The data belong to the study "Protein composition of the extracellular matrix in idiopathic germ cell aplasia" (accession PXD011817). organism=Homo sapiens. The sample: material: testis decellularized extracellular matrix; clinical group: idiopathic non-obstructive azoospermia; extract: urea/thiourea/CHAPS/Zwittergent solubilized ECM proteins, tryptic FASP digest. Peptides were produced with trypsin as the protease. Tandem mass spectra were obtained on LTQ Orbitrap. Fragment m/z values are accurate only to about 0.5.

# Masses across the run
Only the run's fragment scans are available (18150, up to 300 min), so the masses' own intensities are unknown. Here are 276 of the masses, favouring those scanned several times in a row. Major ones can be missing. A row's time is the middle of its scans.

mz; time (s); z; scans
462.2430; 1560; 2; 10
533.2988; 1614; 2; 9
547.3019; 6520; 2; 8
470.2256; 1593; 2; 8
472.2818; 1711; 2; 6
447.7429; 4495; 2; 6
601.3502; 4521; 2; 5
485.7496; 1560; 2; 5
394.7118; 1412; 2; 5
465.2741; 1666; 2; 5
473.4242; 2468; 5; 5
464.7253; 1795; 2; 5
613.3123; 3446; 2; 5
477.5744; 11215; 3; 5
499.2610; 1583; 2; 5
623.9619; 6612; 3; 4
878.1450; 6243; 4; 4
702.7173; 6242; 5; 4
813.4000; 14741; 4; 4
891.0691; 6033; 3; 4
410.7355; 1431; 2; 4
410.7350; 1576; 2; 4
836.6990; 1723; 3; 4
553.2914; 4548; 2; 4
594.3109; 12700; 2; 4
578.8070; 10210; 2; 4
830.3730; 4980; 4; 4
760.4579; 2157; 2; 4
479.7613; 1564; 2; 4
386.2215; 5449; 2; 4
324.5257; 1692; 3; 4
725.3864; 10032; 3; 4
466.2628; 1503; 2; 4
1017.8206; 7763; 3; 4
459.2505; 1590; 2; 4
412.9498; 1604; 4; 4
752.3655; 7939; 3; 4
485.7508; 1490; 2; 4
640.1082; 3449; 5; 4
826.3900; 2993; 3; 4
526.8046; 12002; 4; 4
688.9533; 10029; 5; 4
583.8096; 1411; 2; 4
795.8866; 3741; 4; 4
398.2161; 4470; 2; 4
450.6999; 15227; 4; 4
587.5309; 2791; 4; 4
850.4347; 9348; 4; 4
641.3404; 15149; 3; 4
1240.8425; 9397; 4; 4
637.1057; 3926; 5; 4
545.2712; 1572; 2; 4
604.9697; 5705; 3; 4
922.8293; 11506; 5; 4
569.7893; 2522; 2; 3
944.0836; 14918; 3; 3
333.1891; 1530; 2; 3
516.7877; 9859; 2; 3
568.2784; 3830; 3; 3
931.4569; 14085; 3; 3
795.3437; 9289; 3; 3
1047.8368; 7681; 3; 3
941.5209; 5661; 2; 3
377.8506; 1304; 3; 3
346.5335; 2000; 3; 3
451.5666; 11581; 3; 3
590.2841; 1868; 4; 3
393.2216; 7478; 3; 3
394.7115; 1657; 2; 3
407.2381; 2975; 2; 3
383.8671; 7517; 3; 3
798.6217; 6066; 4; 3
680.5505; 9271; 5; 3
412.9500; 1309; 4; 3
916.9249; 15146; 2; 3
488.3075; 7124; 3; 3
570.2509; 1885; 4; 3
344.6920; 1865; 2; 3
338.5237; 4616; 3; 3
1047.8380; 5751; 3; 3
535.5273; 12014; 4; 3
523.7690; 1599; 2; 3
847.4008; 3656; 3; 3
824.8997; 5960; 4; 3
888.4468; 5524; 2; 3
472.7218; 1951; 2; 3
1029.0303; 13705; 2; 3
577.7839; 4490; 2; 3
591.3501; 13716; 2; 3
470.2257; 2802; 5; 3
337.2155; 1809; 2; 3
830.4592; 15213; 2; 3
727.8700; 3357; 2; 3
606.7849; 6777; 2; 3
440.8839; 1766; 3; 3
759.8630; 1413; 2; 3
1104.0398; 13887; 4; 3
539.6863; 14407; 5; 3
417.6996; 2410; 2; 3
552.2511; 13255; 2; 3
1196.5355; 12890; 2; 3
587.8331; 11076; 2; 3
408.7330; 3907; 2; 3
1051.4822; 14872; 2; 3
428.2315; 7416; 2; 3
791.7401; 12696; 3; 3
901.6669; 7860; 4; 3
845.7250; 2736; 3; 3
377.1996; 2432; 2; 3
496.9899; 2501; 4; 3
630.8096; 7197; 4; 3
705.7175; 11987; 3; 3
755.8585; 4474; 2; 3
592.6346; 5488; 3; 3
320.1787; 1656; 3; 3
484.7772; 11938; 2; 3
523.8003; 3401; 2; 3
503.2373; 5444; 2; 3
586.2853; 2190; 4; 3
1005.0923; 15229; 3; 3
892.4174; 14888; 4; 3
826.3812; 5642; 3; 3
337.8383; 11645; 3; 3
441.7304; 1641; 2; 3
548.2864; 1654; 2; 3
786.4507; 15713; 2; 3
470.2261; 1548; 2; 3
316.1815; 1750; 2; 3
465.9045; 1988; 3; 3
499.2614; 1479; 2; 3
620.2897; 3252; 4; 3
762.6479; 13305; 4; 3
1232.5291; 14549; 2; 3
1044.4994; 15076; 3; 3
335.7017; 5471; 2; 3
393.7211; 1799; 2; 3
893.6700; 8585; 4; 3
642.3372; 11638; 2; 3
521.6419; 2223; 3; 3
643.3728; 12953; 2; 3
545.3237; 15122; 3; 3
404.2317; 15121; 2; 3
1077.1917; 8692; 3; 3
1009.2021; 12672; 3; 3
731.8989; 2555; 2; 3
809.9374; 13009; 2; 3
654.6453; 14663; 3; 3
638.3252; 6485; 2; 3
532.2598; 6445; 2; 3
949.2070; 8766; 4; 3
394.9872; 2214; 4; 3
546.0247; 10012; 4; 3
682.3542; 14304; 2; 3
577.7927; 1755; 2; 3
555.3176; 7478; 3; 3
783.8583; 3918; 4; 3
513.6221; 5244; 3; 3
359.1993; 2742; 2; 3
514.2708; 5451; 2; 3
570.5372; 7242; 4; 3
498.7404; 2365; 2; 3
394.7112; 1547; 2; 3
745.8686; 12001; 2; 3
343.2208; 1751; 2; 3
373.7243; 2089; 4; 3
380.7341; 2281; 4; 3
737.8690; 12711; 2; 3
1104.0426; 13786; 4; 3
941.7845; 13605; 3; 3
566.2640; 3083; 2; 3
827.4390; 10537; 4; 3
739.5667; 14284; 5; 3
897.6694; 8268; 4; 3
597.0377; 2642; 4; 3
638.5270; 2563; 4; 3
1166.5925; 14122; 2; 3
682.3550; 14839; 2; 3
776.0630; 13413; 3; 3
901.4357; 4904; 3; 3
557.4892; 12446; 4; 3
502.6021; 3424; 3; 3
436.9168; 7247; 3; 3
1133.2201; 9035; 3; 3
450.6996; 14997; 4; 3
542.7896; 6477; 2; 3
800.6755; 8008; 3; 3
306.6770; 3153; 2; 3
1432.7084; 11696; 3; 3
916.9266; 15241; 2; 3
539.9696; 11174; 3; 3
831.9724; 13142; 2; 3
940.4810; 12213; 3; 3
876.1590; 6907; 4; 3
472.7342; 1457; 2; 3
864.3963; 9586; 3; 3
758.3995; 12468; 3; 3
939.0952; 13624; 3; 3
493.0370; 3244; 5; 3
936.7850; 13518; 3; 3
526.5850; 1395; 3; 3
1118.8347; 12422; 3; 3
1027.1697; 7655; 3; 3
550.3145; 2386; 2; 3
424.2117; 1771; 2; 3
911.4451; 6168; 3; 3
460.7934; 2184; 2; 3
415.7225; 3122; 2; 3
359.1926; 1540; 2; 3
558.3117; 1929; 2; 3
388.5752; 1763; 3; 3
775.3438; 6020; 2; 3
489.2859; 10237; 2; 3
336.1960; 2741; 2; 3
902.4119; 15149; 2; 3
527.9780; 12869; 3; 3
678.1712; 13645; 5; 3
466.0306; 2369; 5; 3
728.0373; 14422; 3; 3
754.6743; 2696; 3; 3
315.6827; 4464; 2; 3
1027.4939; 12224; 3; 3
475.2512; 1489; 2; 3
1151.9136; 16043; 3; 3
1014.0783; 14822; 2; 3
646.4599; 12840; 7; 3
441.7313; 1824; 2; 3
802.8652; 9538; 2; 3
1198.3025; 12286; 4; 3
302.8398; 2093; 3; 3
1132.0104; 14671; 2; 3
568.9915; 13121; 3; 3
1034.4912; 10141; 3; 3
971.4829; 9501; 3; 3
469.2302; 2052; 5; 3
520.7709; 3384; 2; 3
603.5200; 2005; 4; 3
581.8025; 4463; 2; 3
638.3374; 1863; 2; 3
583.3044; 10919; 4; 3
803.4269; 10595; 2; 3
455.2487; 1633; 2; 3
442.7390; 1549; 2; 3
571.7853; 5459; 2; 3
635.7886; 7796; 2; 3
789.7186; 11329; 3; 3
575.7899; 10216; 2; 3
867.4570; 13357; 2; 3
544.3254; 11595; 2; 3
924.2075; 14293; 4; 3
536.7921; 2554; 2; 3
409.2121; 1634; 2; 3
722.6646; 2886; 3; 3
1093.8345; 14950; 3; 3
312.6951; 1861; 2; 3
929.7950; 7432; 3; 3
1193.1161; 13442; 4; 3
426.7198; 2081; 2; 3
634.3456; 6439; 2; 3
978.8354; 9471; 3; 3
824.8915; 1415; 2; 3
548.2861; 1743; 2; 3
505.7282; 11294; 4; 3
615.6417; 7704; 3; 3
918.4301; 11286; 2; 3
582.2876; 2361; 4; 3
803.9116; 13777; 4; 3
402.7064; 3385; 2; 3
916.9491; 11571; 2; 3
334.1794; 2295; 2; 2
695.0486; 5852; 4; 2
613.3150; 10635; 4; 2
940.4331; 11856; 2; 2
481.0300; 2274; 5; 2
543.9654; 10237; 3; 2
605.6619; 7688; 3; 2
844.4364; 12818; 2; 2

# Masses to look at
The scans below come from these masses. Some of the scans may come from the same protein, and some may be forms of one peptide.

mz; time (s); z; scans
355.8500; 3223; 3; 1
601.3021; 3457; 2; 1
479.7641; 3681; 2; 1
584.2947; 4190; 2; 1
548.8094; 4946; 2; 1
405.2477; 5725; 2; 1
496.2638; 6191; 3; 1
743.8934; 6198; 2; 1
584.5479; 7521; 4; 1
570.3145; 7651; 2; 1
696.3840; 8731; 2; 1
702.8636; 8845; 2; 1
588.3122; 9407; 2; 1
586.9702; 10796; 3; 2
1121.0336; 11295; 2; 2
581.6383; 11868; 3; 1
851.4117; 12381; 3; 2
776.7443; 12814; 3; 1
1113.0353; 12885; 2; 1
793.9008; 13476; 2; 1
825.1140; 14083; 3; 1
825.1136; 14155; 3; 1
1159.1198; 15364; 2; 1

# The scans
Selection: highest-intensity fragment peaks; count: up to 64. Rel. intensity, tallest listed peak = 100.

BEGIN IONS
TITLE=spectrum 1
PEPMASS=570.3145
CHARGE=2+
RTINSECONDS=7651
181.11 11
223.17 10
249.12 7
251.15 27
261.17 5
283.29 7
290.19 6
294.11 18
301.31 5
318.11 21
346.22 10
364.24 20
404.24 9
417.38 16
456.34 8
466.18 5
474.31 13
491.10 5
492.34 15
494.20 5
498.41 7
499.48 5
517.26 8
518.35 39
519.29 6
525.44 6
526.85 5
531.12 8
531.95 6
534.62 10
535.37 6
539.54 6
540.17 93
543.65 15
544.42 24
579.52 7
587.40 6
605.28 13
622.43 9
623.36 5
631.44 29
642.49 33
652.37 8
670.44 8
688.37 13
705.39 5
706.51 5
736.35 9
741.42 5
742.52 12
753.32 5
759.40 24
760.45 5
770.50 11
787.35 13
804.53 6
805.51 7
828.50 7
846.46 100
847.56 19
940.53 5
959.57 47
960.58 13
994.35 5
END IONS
Top hit: (carb)-HLSQLTVGNK
Confidence: highly likely
Source protein: Acrosomal protein KIAA1210 (KIAA1210, Q9ULL0)
Identified fragments: 261.17 is y2, 318.11 is y3, 417.38 is y4, 518.35 is y5, 631.44 is y6, 759.40 is y7, 846.46 is y8, 959.57 is y9, 181.11 is b1, 294.11 is b2, 622.43 is b5, 741.42 is y7-H2O, 742.52 is y7-NH3, 828.50 is y8-H2O, 492.34 is b4-NH3, 605.28 is b5-NH3, 705.39 is b6-H2O, 804.53 is b7-H2O, 805.51 is b7-NH3, 519.29 is y5 isotope, 623.36 is b5 isotope, 760.45 is y7 isotope, 847.56 is y8 isotope, 960.58 is y9 isotope

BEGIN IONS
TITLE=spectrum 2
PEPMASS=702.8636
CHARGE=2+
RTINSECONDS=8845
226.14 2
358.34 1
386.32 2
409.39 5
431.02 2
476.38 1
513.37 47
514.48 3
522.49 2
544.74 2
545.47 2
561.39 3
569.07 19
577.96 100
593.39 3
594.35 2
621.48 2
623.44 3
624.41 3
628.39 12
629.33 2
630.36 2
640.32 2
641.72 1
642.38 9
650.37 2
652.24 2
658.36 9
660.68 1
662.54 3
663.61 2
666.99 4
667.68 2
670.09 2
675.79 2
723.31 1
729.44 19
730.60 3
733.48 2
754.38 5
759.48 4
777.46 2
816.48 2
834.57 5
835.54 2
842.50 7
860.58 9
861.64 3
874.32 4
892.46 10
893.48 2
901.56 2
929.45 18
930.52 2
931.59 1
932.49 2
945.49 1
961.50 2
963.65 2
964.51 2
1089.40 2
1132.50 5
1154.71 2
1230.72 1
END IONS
Top hit: YSPQSLTDPQIR
Confidence: almost certain
Source protein: Acrosomal protein KIAA1210 (KIAA1210, Q9ULL0)
Identified fragments: 513.37 is y4, 628.39 is y5, 729.44 is y6, 842.50 is y7, 929.45 is y8, 577.96 is y10^2, 621.48 is y11^2, 777.46 is b7, 892.46 is b8, 569.07 is y10-H2O^2, 658.36 is b6-H2O, 759.48 is b7-H2O, 874.32 is b8-H2O, 514.48 is y4 isotope, 629.33 is y5 isotope, 730.60 is y6 isotope, 893.48 is b8 isotope, 930.52 is y8 isotope

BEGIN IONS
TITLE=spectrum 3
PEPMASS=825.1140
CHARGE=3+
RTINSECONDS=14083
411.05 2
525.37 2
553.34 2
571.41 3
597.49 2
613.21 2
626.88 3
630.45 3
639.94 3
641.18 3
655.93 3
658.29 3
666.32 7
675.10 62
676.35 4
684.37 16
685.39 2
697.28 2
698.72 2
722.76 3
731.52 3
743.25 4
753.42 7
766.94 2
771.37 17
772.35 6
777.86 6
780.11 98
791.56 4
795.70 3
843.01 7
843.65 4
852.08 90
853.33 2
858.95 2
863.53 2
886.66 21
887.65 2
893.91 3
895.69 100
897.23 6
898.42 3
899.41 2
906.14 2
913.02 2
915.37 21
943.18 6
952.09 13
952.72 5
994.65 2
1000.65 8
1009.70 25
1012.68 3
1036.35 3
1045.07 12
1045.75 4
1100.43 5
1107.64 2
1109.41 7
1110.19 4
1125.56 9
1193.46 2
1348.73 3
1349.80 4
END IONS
Top hit: AAIEADISGSPLPPQYATQFLKR
Confidence: highly likely
Source protein: Acrosomal protein KIAA1210 (KIAA1210, Q9ULL0)
Identified fragments: 863.53 is y7, 1348.73 is y11, 675.10 is y11^2, 731.52 is y12^2, 780.11 is y13^2, 852.08 is y15^2, 895.69 is y16^2, 952.09 is y17^2, 1009.70 is y18^2, 1045.07 is y19^2, 571.41 is b6, 684.37 is b7, 771.37 is b8, 915.37 is b10, 1012.68 is b11, 1125.56 is b12, 886.66 is y16-H2O^2, 1000.65 is y18-H2O^2, 553.34 is b6-H2O, 753.42 is b8-H2O, 685.39 is b7 isotope, 772.35 is b8 isotope

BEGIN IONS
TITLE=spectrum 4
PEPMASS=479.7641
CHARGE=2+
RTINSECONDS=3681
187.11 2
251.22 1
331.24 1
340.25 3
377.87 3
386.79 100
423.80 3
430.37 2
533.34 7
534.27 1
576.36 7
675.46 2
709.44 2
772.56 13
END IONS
Top hit: VSPVSASSPK
Confidence: almost certain
Source protein: Acrosomal protein KIAA1210 (KIAA1210, Q9ULL0)
Identified fragments: 331.24 is y3, 576.36 is y6, 675.46 is y7, 772.56 is y8, 386.79 is y8^2, 430.37 is y9^2, 187.11 is b2, 377.87 is y8-H2O^2

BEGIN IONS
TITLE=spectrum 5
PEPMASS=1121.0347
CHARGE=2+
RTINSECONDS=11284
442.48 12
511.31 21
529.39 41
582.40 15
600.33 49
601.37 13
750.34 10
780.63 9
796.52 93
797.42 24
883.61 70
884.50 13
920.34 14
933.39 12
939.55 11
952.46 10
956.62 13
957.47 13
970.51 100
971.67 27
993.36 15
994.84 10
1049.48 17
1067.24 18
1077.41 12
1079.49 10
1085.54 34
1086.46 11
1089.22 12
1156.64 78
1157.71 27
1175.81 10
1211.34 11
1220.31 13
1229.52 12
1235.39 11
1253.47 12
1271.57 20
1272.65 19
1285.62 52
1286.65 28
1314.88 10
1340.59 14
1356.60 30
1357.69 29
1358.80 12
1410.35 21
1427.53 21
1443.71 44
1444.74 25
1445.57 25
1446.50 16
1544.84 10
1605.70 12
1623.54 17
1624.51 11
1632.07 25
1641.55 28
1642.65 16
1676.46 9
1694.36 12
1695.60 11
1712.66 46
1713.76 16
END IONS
Top hit: FLDSM(ox)STSAEWSSPVAPTPSK
Confidence: almost certain
Source protein: Acrosomal protein KIAA1210 (KIAA1210, Q9ULL0)
Identified fragments: 529.39 is y5, 600.33 is y6, 796.52 is y8, 883.61 is y9, 970.51 is y10, 1156.64 is y11, 1285.62 is y12, 1356.60 is y13, 1443.71 is y14, 1544.84 is y15, 933.39 is y18^2, 956.62 is b9, 1085.54 is b10, 1271.57 is b11, 1641.55 is b15, 1712.66 is b16, 511.31 is y5-H2O, 952.46 is y10-H2O, 1253.47 is b11-H2O, 1340.59 is b12-H2O, 1427.53 is b13-H2O, 582.40 is y6-H2O or a5, 601.37 is y6 isotope, 797.42 is y8 isotope, 884.50 is y9 isotope, 971.67 is y10 isotope, 1086.46 is b10 isotope, 1157.71 is y11 isotope, 1272.65 is b11 isotope, 1286.65 is y12 isotope, 1357.69 is y13 isotope, 1444.74 is y14 isotope, 1642.65 is b15 isotope, 1713.76 is b16 isotope

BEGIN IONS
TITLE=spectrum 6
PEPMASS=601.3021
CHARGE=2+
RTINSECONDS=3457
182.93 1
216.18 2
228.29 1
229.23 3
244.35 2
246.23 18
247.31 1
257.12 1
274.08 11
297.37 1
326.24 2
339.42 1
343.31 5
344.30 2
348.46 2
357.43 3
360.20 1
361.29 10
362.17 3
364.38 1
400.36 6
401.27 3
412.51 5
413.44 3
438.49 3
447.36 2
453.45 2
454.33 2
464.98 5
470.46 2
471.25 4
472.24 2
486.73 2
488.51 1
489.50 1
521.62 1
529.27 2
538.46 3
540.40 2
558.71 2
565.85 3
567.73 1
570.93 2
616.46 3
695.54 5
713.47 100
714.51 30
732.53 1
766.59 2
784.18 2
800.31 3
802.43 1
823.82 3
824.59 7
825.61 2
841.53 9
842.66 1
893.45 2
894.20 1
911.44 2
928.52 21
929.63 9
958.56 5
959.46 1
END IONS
Top hit: C(cam)LSQPSERPK
Confidence: highly likely
Source protein: Acrosomal protein KIAA1210 (KIAA1210, Q9ULL0)
Identified fragments: 244.35 is y2, 400.36 is y3, 529.27 is y4, 616.46 is y5, 713.47 is y6, 357.43 is y6^2, 841.53 is y7, 928.52 is y8, 464.98 is y8^2, 274.08 is b2, 361.29 is b3, 958.56 is b8, 695.54 is y6-H2O, 824.59 is y7-NH3, 911.44 is y8-NH3, 343.31 is b3-H2O, 471.25 is b4-H2O, 246.23 is a2, 362.17 is b3 isotope, 714.51 is y6 isotope, 825.61 is y7-NH3 isotope, 842.66 is y7 isotope, 929.63 is y8 isotope, 959.46 is b8 isotope

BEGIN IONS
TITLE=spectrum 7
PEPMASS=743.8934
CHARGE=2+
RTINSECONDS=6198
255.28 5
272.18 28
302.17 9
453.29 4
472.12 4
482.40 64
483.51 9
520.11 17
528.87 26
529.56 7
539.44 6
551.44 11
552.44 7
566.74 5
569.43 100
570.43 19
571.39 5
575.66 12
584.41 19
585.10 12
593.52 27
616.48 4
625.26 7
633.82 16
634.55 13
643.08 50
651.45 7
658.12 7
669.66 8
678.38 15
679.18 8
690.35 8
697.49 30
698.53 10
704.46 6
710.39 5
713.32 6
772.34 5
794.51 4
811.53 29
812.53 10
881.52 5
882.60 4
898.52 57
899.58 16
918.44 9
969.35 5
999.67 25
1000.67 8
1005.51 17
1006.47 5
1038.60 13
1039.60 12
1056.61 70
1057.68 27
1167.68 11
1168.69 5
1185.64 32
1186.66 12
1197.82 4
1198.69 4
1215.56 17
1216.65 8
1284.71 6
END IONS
Top hit: MAVEGTSNKSPIPR
Confidence: almost certain
Source protein: Acrosomal protein KIAA1210 (KIAA1210, Q9ULL0)
Identified fragments: 272.18 is y2, 482.40 is y4, 569.43 is y5, 697.49 is y6, 811.53 is y7, 898.52 is y8, 999.67 is y9, 1056.61 is y10, 528.87 is y10^2, 1185.64 is y11, 593.52 is y11^2, 643.08 is y12^2, 678.38 is y13^2, 302.17 is b3, 918.44 is b9, 1005.51 is b10, 1215.56 is b12, 255.28 is y2-NH3, 551.44 is y5-H2O, 794.51 is y7-NH3, 881.52 is y8-NH3, 1038.60 is y10-H2O, 1167.68 is y11-H2O, 584.41 is y11-H2O^2, 772.34 is b8-H2O, 483.51 is y4 isotope, 570.43 is y5 isotope, 698.53 is y6 isotope, 812.53 is y7 isotope, 899.58 is y8 isotope, 1000.67 is y9 isotope, 1006.47 is b10 isotope, 1057.68 is y10 isotope, 1186.66 is y11 isotope, 1216.65 is b12 isotope

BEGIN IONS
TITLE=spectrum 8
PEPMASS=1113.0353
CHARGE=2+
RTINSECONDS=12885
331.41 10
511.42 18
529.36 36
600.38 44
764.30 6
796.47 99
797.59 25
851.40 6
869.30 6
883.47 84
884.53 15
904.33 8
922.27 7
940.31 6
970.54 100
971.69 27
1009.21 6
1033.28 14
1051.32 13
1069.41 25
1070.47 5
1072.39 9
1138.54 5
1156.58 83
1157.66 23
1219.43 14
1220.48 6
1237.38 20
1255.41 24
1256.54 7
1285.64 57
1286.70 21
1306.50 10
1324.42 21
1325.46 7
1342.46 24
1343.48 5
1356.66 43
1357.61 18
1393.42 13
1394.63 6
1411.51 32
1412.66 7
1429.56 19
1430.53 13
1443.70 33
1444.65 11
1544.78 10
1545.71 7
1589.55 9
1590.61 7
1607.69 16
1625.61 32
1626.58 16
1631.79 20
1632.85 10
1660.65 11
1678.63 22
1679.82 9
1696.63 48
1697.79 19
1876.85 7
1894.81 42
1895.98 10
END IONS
Compared with scan 5, this peptide measures about 16.00 Da lighter. Shared peaks include that scan's y8, y9, y10, y11, y12, y13, y14 and y15. Moved by the same mass: scan 5's b9 to 940.31, b10 to 1069.41, b11 to 1255.41, b15 to 1625.61, b16 to 1696.63.
Top hit: FLDSMSTSAEWSSPVAPTPSK
Confidence: almost certain
Source protein: Acrosomal protein KIAA1210 (KIAA1210, Q9ULL0)
Identified fragments: 529.36 is y5, 600.38 is y6, 796.47 is y8, 883.47 is y9, 970.54 is y10, 1156.58 is y11, 1285.64 is y12, 1356.66 is y13, 1443.70 is y14, 1544.78 is y15, 1631.79 is y16, 869.30 is b8, 940.31 is b9, 1069.41 is b10, 1255.41 is b11, 1342.46 is b12, 1429.56 is b13, 1625.61 is b15, 1696.63 is b16, 1894.81 is b18, 1138.54 is y11-H2O, 764.30 is b7-H2O, 851.40 is b8-H2O, 922.27 is b9-H2O, 1411.51 is b13-H2O, 1607.69 is b15-H2O, 1678.63 is b16-H2O, 1876.85 is b18-H2O, 797.59 is y8 isotope, 884.53 is y9 isotope, 971.69 is y10 isotope, 1070.47 is b10 isotope, 1157.66 is y11 isotope, 1256.54 is b11 isotope, 1286.70 is y12 isotope, 1343.48 is b12 isotope, 1357.61 is y13 isotope, 1412.66 is b13-H2O isotope, 1430.53 is b13 isotope, 1444.65 is y14 isotope, 1545.71 is y15 isotope, 1626.58 is b15 isotope, 1632.85 is y16 isotope, 1679.82 is b16-H2O isotope, 1697.79 is b16 isotope, 1895.98 is b18 isotope

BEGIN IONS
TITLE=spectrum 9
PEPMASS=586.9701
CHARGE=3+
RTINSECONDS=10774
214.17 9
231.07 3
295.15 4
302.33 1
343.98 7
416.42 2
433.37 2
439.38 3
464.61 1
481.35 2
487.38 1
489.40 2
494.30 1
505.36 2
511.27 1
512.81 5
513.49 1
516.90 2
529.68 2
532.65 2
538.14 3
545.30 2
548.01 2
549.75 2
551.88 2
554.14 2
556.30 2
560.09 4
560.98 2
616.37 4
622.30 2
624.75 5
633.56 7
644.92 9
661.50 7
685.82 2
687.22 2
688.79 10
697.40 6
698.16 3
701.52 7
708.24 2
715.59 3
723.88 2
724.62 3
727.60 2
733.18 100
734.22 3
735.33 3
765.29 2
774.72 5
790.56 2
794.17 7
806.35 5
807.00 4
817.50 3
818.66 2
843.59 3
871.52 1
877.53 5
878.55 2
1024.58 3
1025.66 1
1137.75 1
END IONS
Top hit: FM(ox)AQQIFSESSALKR
Confidence: almost certain
Source protein: Acrosomal protein KIAA1210 (KIAA1210, Q9ULL0)
Identified fragments: 416.42 is y3, 661.50 is y6, 790.56 is y7, 877.53 is y8, 439.38 is y8^2, 1024.58 is y9, 512.81 is y9^2, 633.56 is y11^2, 697.40 is y12^2, 733.18 is y13^2, 806.35 is y14^2, 295.15 is b2, 622.30 is b5, 735.33 is b6, 688.79 is y12-NH3^2 or y12-H2O^2, 878.55 is y8 isotope, 1025.66 is y9 isotope

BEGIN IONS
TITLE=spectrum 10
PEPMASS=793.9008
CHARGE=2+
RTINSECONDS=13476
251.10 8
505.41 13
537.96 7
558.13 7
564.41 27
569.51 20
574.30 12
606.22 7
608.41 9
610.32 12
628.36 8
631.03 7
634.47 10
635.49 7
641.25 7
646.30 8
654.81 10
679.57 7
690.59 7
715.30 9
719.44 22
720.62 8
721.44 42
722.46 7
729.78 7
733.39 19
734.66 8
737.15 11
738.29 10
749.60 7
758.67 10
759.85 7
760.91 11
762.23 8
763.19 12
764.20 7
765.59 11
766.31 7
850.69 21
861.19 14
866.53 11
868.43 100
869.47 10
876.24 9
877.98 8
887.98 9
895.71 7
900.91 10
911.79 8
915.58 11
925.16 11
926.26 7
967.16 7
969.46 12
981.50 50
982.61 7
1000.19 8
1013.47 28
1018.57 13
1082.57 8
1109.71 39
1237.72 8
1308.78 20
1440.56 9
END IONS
Top hit: FMAQQIFSESSALK
Confidence: almost certain
Source protein: Acrosomal protein KIAA1210 (KIAA1210, Q9ULL0)
Identified fragments: 505.41 is y5, 634.47 is y6, 721.44 is y7, 868.43 is y8, 981.50 is y9, 1109.71 is y10, 1237.72 is y11, 1308.78 is y12, 606.22 is b5, 719.44 is b6, 866.53 is b7, 1082.57 is b9, 251.10 is a2, 722.46 is y7 isotope, 869.47 is y8 isotope, 982.61 is y9 isotope

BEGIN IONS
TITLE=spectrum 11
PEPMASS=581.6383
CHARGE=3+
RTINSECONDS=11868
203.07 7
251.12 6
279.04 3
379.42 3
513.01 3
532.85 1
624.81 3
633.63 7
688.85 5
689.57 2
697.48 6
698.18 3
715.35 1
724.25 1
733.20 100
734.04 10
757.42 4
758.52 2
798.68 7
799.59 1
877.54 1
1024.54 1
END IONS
Against scan 9, the neutral mass is about 16.00 Da lighter. Shared peaks include scan 9's y8, y9, y9^2, y11^2, y12^2 and y13^2. Moved by the same mass, divided by the ion's charge: that scan's b2 to 279.04, y14^2 to 798.68.
Top hit: FMAQQIFSESSALKR
Confidence: highly likely
Source protein: Acrosomal protein KIAA1210 (KIAA1210, Q9ULL0)
Identified fragments: 877.54 is y8, 1024.54 is y9, 513.01 is y9^2, 633.63 is y11^2, 697.48 is y12^2, 733.20 is y13^2, 798.68 is y14^2, 279.04 is b2, 251.12 is a2

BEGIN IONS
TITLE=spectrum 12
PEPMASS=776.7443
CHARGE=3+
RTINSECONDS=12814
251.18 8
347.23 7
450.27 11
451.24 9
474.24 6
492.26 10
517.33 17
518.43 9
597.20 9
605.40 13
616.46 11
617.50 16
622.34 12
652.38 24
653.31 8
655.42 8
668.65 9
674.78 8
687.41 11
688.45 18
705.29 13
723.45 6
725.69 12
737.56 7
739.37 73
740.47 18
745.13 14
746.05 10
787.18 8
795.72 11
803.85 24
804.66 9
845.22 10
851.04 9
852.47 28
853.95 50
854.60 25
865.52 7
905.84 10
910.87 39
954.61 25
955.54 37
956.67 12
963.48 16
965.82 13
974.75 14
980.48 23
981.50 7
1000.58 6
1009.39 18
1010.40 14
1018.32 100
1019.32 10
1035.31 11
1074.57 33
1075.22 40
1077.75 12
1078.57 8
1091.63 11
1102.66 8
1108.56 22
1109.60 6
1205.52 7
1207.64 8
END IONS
Top hit: (carb)-HLSQLTVGNKVQQLSSNFER
Confidence: highly likely
Source protein: Acrosomal protein KIAA1210 (KIAA1210, Q9ULL0)
Identified fragments: 451.24 is y3, 652.38 is y5, 739.37 is y6, 852.47 is y7, 980.48 is y8, 1108.56 is y9, 1207.64 is y10, 668.65 is y11^2, 725.69 is y12^2, 853.95 is y15^2, 910.87 is y16^2, 974.75 is y17^2, 1018.32 is y18^2, 1074.57 is y19^2, 622.34 is b5, 723.45 is b6, 674.78 is b12^2, 795.72 is b14^2, 1077.75 is b19^2, 963.48 is y8-NH3, 492.26 is b4-NH3, 653.31 is y5 isotope, 740.47 is y6 isotope, 981.50 is y8 isotope, 1109.60 is y9 isotope

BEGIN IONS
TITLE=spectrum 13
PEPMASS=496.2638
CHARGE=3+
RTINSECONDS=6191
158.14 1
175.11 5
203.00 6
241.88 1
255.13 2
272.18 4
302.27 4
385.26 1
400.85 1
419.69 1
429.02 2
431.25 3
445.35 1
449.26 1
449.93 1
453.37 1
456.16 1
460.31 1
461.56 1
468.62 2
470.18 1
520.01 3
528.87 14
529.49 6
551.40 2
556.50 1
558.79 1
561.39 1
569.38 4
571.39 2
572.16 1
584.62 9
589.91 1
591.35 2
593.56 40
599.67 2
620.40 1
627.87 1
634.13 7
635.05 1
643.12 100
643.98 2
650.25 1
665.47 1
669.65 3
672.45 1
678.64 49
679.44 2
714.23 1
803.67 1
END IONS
The same neutral mass as scan 7, in a different charge state and at about the same time. The peaks in common include that scan's b3, y2, y5, y10^2, y11^2, y12^2 and y13^2.
Top hit: MAVEGTSNKSPIPR
Confidence: almost certain
Source protein: Acrosomal protein KIAA1210 (KIAA1210, Q9ULL0)
Identified fragments: 272.18 is y2, 569.38 is y5, 528.87 is y10^2, 593.56 is y11^2, 643.12 is y12^2, 678.64 is y13^2, 203.00 is b2, 302.27 is b3, 431.25 is b4, 520.01 is y10-H2O^2, 584.62 is y11-H2O^2, 571.39 is b6-H2O

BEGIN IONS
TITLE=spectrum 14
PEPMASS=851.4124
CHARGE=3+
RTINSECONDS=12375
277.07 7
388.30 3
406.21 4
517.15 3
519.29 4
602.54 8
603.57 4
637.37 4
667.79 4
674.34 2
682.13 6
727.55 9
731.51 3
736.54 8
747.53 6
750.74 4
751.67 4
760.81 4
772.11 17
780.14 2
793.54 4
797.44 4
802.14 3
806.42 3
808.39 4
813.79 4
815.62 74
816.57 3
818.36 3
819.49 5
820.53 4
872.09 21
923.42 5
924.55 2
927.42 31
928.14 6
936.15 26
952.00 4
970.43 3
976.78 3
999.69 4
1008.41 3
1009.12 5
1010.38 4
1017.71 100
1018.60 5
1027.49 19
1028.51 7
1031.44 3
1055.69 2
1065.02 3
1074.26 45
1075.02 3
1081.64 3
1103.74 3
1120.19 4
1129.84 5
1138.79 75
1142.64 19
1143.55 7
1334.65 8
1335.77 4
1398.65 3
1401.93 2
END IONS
Top hit: FEELYQLSAHPESTTVEEDISK
Confidence: almost certain
Source protein: Acrosomal protein KIAA1210 (KIAA1210, Q9ULL0)
Identified fragments: 819.49 is y7, 1334.65 is y12, 667.79 is y12^2, 736.54 is y13^2, 772.11 is y14^2, 815.62 is y15^2, 872.09 is y16^2, 936.15 is y17^2, 1017.71 is y18^2, 1074.26 is y19^2, 1138.79 is y20^2, 277.07 is b2, 406.21 is b3, 519.29 is b4, 923.42 is b7, 1010.38 is b8, 1081.64 is b9, 727.55 is y13-H2O^2, 927.42 is y17-H2O^2 or y17-NH3^2, 924.55 is b7 isotope, 1335.77 is y12 isotope

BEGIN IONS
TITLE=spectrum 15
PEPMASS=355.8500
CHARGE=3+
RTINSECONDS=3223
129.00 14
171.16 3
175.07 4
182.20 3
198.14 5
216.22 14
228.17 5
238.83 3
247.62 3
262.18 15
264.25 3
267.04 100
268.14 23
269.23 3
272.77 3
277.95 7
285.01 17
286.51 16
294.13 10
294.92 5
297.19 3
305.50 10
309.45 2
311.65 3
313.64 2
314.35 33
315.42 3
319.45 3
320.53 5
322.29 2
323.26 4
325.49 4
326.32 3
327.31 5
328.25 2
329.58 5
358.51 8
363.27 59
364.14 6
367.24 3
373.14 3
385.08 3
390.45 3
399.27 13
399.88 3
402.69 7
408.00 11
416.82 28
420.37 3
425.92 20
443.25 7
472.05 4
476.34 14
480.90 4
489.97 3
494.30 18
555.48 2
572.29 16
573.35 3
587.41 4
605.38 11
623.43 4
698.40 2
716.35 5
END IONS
Top hit: SKVQEMTSR
Confidence: almost certain
Source protein: Acrosomal protein KIAA1210 (KIAA1210, Q9ULL0)
Identified fragments: 175.07 is y1, 262.18 is y2, 363.27 is y3, 494.30 is y4, 247.62 is y4^2, 425.92 is y7^2, 216.22 is b2, 443.25 is b4, 572.29 is b5, 286.51 is b5^2, 402.69 is b7^2, 416.82 is y7-H2O^2, 198.14 is b2-H2O, 297.19 is b3-H2O, 364.14 is y3 isotope, 573.35 is b5 isotope

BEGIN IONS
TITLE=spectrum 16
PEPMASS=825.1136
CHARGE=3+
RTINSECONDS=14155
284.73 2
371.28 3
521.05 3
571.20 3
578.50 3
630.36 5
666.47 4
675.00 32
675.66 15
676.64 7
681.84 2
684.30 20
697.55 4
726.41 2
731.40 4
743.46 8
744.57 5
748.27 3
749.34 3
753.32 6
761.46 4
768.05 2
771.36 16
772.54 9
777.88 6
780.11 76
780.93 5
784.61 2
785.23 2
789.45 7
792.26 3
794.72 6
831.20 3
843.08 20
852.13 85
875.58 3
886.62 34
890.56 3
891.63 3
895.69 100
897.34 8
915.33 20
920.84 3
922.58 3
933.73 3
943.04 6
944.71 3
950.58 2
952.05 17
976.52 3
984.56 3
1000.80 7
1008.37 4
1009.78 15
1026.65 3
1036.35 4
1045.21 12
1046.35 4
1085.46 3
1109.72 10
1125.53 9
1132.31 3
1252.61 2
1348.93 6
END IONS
The same precursor as scan 3. Shared peaks include that scan's y11^2, y12^2, y13^2, y15^2, y16^2, y17^2, y18^2 and y19^2.
Top hit: AAIEADISGSPLPPQYATQFLKR
Confidence: almost certain
Source protein: Acrosomal protein KIAA1210 (KIAA1210, Q9ULL0)
Identified fragments: 1026.65 is y8, 675.00 is y11^2, 731.40 is y12^2, 780.11 is y13^2, 852.13 is y15^2, 895.69 is y16^2, 952.05 is y17^2, 1009.78 is y18^2, 1045.21 is y19^2, 1109.72 is y20^2, 571.20 is b6, 684.30 is b7, 771.36 is b8, 915.33 is b10, 1125.53 is b12, 843.08 is y15-H2O^2, 886.62 is y16-H2O^2, 753.32 is b8-H2O, 772.54 is b8 isotope

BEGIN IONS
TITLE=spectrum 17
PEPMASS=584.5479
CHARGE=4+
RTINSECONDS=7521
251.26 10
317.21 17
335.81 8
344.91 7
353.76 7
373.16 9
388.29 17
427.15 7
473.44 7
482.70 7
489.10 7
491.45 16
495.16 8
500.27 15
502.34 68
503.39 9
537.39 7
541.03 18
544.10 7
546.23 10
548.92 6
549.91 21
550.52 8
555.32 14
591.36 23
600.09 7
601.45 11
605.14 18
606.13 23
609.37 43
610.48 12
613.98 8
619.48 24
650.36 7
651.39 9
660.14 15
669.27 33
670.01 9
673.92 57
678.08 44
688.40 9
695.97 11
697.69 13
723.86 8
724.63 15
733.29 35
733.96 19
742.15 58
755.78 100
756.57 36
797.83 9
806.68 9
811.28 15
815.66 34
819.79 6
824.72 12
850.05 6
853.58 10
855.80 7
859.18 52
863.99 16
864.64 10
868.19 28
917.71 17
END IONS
Top hit: HLPSSSPFQQQVHSSSVNAAAR
Confidence: almost certain
Source protein: Acrosomal protein KIAA1210 (KIAA1210, Q9ULL0)
Identified fragments: 317.21 is y3, 388.29 is y4, 502.34 is y5, 601.45 is y6, 688.40 is y7, 500.27 is y10^2, 549.91 is y11^2, 613.98 is y12^2, 678.08 is y13^2, 742.15 is y14^2, 495.16 is y14^3, 815.66 is y15^2, 863.99 is y16^2, 695.97 is y20^3, 251.26 is b2, 609.37 is b6, 353.76 is b7^2, 853.58 is b8, 491.45 is b9^2, 555.32 is b10^2, 619.48 is b11^2, 669.27 is b12^2, 824.72 is b15^2, 868.19 is b16^2, 917.71 is b17^2, 673.92 is b19^3, 697.69 is b20^3, 591.36 is b6-H2O, 859.18 is b16-H2O^2, 503.39 is y5 isotope, 610.48 is b6 isotope

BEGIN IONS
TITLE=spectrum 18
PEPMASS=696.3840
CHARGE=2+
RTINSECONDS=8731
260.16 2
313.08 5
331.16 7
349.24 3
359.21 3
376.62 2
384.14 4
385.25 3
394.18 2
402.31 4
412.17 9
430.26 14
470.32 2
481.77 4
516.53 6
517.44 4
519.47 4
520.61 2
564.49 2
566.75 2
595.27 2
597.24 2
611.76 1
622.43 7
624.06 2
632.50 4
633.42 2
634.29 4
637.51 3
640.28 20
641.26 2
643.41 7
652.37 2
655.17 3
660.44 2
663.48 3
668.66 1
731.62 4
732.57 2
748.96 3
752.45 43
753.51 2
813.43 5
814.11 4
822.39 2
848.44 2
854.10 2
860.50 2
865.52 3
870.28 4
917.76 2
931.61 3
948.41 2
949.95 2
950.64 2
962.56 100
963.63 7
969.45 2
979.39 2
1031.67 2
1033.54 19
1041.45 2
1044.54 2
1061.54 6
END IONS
Top hit: GSDVAPLPPNLPSK
Confidence: almost certain
Source protein: Acrosomal protein KIAA1210 (KIAA1210, Q9ULL0)
Identified fragments: 752.45 is y7, 865.52 is y8, 962.56 is y9, 481.77 is y9^2, 1033.54 is y10, 260.16 is b3, 359.21 is b4, 430.26 is b5, 640.28 is b7, 1061.54 is b11, 313.08 is y3-H2O, 848.44 is y8-NH3, 412.17 is b5-H2O, 641.26 is b7 isotope, 753.51 is y7 isotope, 963.63 is y9 isotope

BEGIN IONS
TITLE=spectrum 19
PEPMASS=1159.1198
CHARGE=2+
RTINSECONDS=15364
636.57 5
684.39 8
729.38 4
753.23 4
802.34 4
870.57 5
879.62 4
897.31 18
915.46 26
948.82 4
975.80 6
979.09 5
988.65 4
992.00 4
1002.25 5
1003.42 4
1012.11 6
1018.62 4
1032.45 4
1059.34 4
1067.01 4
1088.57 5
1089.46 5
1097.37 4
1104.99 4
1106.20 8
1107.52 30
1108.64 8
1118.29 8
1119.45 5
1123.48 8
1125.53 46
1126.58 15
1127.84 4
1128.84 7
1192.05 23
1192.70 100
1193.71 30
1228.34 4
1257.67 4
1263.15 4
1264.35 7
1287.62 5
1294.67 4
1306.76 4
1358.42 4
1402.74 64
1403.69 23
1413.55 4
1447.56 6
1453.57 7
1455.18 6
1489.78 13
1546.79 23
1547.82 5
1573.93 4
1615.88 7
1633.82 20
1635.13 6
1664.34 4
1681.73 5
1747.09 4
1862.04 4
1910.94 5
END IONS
Against scan 16, this peptide measures about 156.09 Da lighter. Shared peaks include that scan's b7, b10 and b12. Shifted by that mass: that scan's y8 to 870.57 (y7 here).
Top hit: AAIEADISGSPLPPQYATQFLK
Confidence: almost certain
Source protein: Acrosomal protein KIAA1210 (KIAA1210, Q9ULL0)
Identified fragments: 870.57 is y7, 1192.70 is y10, 1402.74 is y12, 1489.78 is y13, 1546.79 is y14, 1633.82 is y15, 1862.04 is y17, 1123.48 is y21^2, 684.39 is b7, 915.46 is b10, 1125.53 is b12, 1681.73 is b17, 1910.94 is b19, 1287.62 is y11-H2O, 1615.88 is y15-H2O, 897.31 is b10-H2O, 1107.52 is b12-H2O, 1108.64 is b12-H2O isotope, 1126.58 is b12 isotope, 1193.71 is y10 isotope, 1403.69 is y12 isotope, 1547.82 is y14 isotope

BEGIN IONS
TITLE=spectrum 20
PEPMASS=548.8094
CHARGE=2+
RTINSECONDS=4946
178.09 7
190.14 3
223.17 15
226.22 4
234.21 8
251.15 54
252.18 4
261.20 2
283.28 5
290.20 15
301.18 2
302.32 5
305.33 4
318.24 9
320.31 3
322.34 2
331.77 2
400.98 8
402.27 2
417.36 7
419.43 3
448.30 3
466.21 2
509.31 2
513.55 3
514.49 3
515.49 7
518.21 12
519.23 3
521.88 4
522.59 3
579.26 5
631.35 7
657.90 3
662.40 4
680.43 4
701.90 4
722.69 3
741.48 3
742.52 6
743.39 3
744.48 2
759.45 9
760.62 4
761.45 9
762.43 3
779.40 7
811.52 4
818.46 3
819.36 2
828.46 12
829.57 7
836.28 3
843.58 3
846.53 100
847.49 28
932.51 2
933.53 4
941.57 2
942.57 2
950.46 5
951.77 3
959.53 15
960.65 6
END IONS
Relative to scan 1, the neutral mass is about 43.01 Da lighter. Shared peaks include that scan's y2, y3, y4, y5, y6, y7, y8 and y9. Shifted by that mass: that scan's b2 to 251.15, b5 to 579.26.
Top hit: HLSQLTVGNK
Confidence: almost certain
Source protein: Acrosomal protein KIAA1210 (KIAA1210, Q9ULL0)
Identified fragments: 261.20 is y2, 318.24 is y3, 417.36 is y4, 518.21 is y5, 631.35 is y6, 759.45 is y7, 846.53 is y8, 959.53 is y9, 251.15 is b2, 466.21 is b4, 579.26 is b5, 290.20 is b5^2, 680.43 is b6, 779.40 is b7, 950.46 is b9, 301.18 is y3-NH3, 741.48 is y7-H2O, 828.46 is y8-H2O, 941.57 is y9-H2O, 448.30 is b4-H2O, 662.40 is b6-H2O, 761.45 is b7-H2O, 818.46 is b8-H2O, 932.51 is b9-H2O, 933.53 is b9-NH3, 223.17 is a2, 519.23 is y5 isotope, 760.62 is y7 isotope, 829.57 is y8-H2O isotope, 847.49 is y8 isotope, 960.65 is y9 isotope

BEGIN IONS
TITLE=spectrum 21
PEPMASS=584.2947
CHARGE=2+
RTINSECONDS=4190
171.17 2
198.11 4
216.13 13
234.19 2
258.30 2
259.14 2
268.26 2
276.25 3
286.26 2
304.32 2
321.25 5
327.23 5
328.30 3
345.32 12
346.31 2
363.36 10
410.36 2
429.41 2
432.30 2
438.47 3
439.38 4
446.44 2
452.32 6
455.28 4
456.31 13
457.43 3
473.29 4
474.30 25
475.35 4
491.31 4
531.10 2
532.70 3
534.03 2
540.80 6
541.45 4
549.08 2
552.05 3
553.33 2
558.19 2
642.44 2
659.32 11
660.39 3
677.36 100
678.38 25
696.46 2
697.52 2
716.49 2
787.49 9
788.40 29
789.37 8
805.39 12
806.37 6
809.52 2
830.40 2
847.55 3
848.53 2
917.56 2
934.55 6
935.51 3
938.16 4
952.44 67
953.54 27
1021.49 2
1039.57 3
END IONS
Top hit: SKFQPQMSSK
Confidence: highly likely
Source protein: Acrosomal protein KIAA1210 (KIAA1210, Q9ULL0)
Identified fragments: 234.19 is y2, 321.25 is y3, 452.32 is y4, 677.36 is y6, 805.39 is y7, 952.44 is y8, 540.80 is y9^2, 216.13 is b2, 363.36 is b3, 491.31 is b4, 716.49 is b6, 847.55 is b7, 1021.49 is b9, 304.32 is y3-NH3, 659.32 is y6-H2O, 787.49 is y7-H2O, 788.40 is y7-NH3, 198.11 is b2-H2O, 345.32 is b3-H2O, 473.29 is b4-H2O, 474.30 is b4-NH3, 917.56 is b8-NH3, 475.35 is b4-NH3 isotope, 678.38 is y6 isotope, 789.37 is y7-NH3 isotope, 806.37 is y7 isotope, 848.53 is b7 isotope, 953.54 is y8 isotope

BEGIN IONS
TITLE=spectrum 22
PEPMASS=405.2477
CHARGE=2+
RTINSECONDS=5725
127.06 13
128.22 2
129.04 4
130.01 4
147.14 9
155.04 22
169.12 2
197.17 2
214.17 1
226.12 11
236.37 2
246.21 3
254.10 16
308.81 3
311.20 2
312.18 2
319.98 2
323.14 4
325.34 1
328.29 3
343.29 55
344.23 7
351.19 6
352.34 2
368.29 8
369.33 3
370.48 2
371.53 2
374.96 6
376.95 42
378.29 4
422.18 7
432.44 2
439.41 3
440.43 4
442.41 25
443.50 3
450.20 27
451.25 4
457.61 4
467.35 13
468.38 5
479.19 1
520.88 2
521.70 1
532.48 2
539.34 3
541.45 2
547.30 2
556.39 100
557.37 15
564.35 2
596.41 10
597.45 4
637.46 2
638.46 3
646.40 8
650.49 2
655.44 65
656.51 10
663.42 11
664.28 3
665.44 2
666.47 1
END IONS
Top hit: GPVNVPVK
Confidence: almost certain
Source protein: Acrosomal protein KIAA1210 (KIAA1210, Q9ULL0)
Identified fragments: 147.14 is y1, 246.21 is y2, 343.29 is y3, 442.41 is y4, 556.39 is y5, 655.44 is y6, 328.29 is y6^2, 376.95 is y7^2, 155.04 is b2, 254.10 is b3, 368.29 is b4, 467.35 is b5, 663.42 is b7, 539.34 is y5-NH3, 638.46 is y6-NH3, 351.19 is b4-NH3, 450.20 is b5-NH3, 547.30 is b6-NH3, 646.40 is b7-NH3, 127.06 is a2, 226.12 is a3, 352.34 is b4-NH3 isotope, 443.50 is y4 isotope, 451.25 is b5-NH3 isotope, 468.38 is b5 isotope, 557.37 is y5 isotope, 656.51 is y6 isotope, 664.28 is b7 isotope

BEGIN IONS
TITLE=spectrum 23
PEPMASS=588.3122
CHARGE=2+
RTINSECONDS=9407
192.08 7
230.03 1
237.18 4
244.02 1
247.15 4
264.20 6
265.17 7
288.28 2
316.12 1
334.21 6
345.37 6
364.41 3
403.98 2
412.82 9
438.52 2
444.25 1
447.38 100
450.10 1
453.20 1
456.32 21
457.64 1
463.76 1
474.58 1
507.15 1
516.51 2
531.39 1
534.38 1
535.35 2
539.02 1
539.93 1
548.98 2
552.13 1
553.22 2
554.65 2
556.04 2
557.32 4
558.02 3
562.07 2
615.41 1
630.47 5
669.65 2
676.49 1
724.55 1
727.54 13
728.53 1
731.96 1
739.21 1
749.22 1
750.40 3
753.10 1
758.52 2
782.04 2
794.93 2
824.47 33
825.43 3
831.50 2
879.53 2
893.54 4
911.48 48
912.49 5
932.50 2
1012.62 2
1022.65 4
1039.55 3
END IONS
Top hit: YTSPPWVTPK
Confidence: almost certain
Source protein: Acrosomal protein KIAA1210 (KIAA1210, Q9ULL0)
Identified fragments: 345.37 is y3, 630.47 is y5, 727.54 is y6, 364.41 is y6^2, 824.47 is y7, 412.82 is y7^2, 911.48 is y8, 456.32 is y8^2, 1012.62 is y9, 265.17 is b2, 932.50 is b8, 893.54 is y8-H2O, 447.38 is y8-H2O^2, 247.15 is b2-H2O, 334.21 is b3-H2O, 237.18 is a2, 728.53 is y6 isotope, 825.43 is y7 isotope, 912.49 is y8 isotope

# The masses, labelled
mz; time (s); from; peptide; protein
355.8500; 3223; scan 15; SKVQEMTSR; KIAA1210
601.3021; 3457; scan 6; C(cam)LSQPSERPK; KIAA1210
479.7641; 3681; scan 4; VSPVSASSPK; KIAA1210
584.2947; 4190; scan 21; SKFQPQMSSK; KIAA1210
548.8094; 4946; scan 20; HLSQLTVGNK; KIAA1210
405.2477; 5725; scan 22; GPVNVPVK; KIAA1210
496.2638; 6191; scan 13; MAVEGTSNKSPIPR; KIAA1210
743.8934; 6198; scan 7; MAVEGTSNKSPIPR; KIAA1210
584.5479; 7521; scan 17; HLPSSSPFQQQVHSSSVNAAAR; KIAA1210
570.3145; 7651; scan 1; (carb)-HLSQLTVGNK; KIAA1210
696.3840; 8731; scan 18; GSDVAPLPPNLPSK; KIAA1210
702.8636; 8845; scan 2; YSPQSLTDPQIR; KIAA1210
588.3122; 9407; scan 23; YTSPPWVTPK; KIAA1210
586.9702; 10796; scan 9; FM(ox)AQQIFSESSALKR; KIAA1210
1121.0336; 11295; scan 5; FLDSM(ox)STSAEWSSPVAPTPSK; KIAA1210
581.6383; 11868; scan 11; FMAQQIFSESSALKR; KIAA1210
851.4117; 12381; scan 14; FEELYQLSAHPESTTVEEDISK; KIAA1210
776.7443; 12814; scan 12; (carb)-HLSQLTVGNKVQQLSSNFER; KIAA1210
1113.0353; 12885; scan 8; FLDSMSTSAEWSSPVAPTPSK; KIAA1210
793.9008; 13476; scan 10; FMAQQIFSESSALK; KIAA1210
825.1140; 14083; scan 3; AAIEADISGSPLPPQYATQFLKR; KIAA1210
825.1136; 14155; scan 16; AAIEADISGSPLPPQYATQFLKR; KIAA1210
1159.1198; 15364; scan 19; AAIEADISGSPLPPQYATQFLK; KIAA1210

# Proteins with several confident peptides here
- Scans 1, 2, 3, 4, 5, 6, 7, 8, 9, 10, 11, 12, 13, 14, 15, 16, 17, 18, 19, 20, 21, 22 and 23: 18 peptides of Acrosomal protein KIAA1210 (KIAA1210, Q9ULL0). These scans cover residues 1021-1032, 1053-1115, 1122-1173, 1177-1190, 1199-1227, 1310-1319, 1340-1357 and 1364-1385 of its 1709 residues.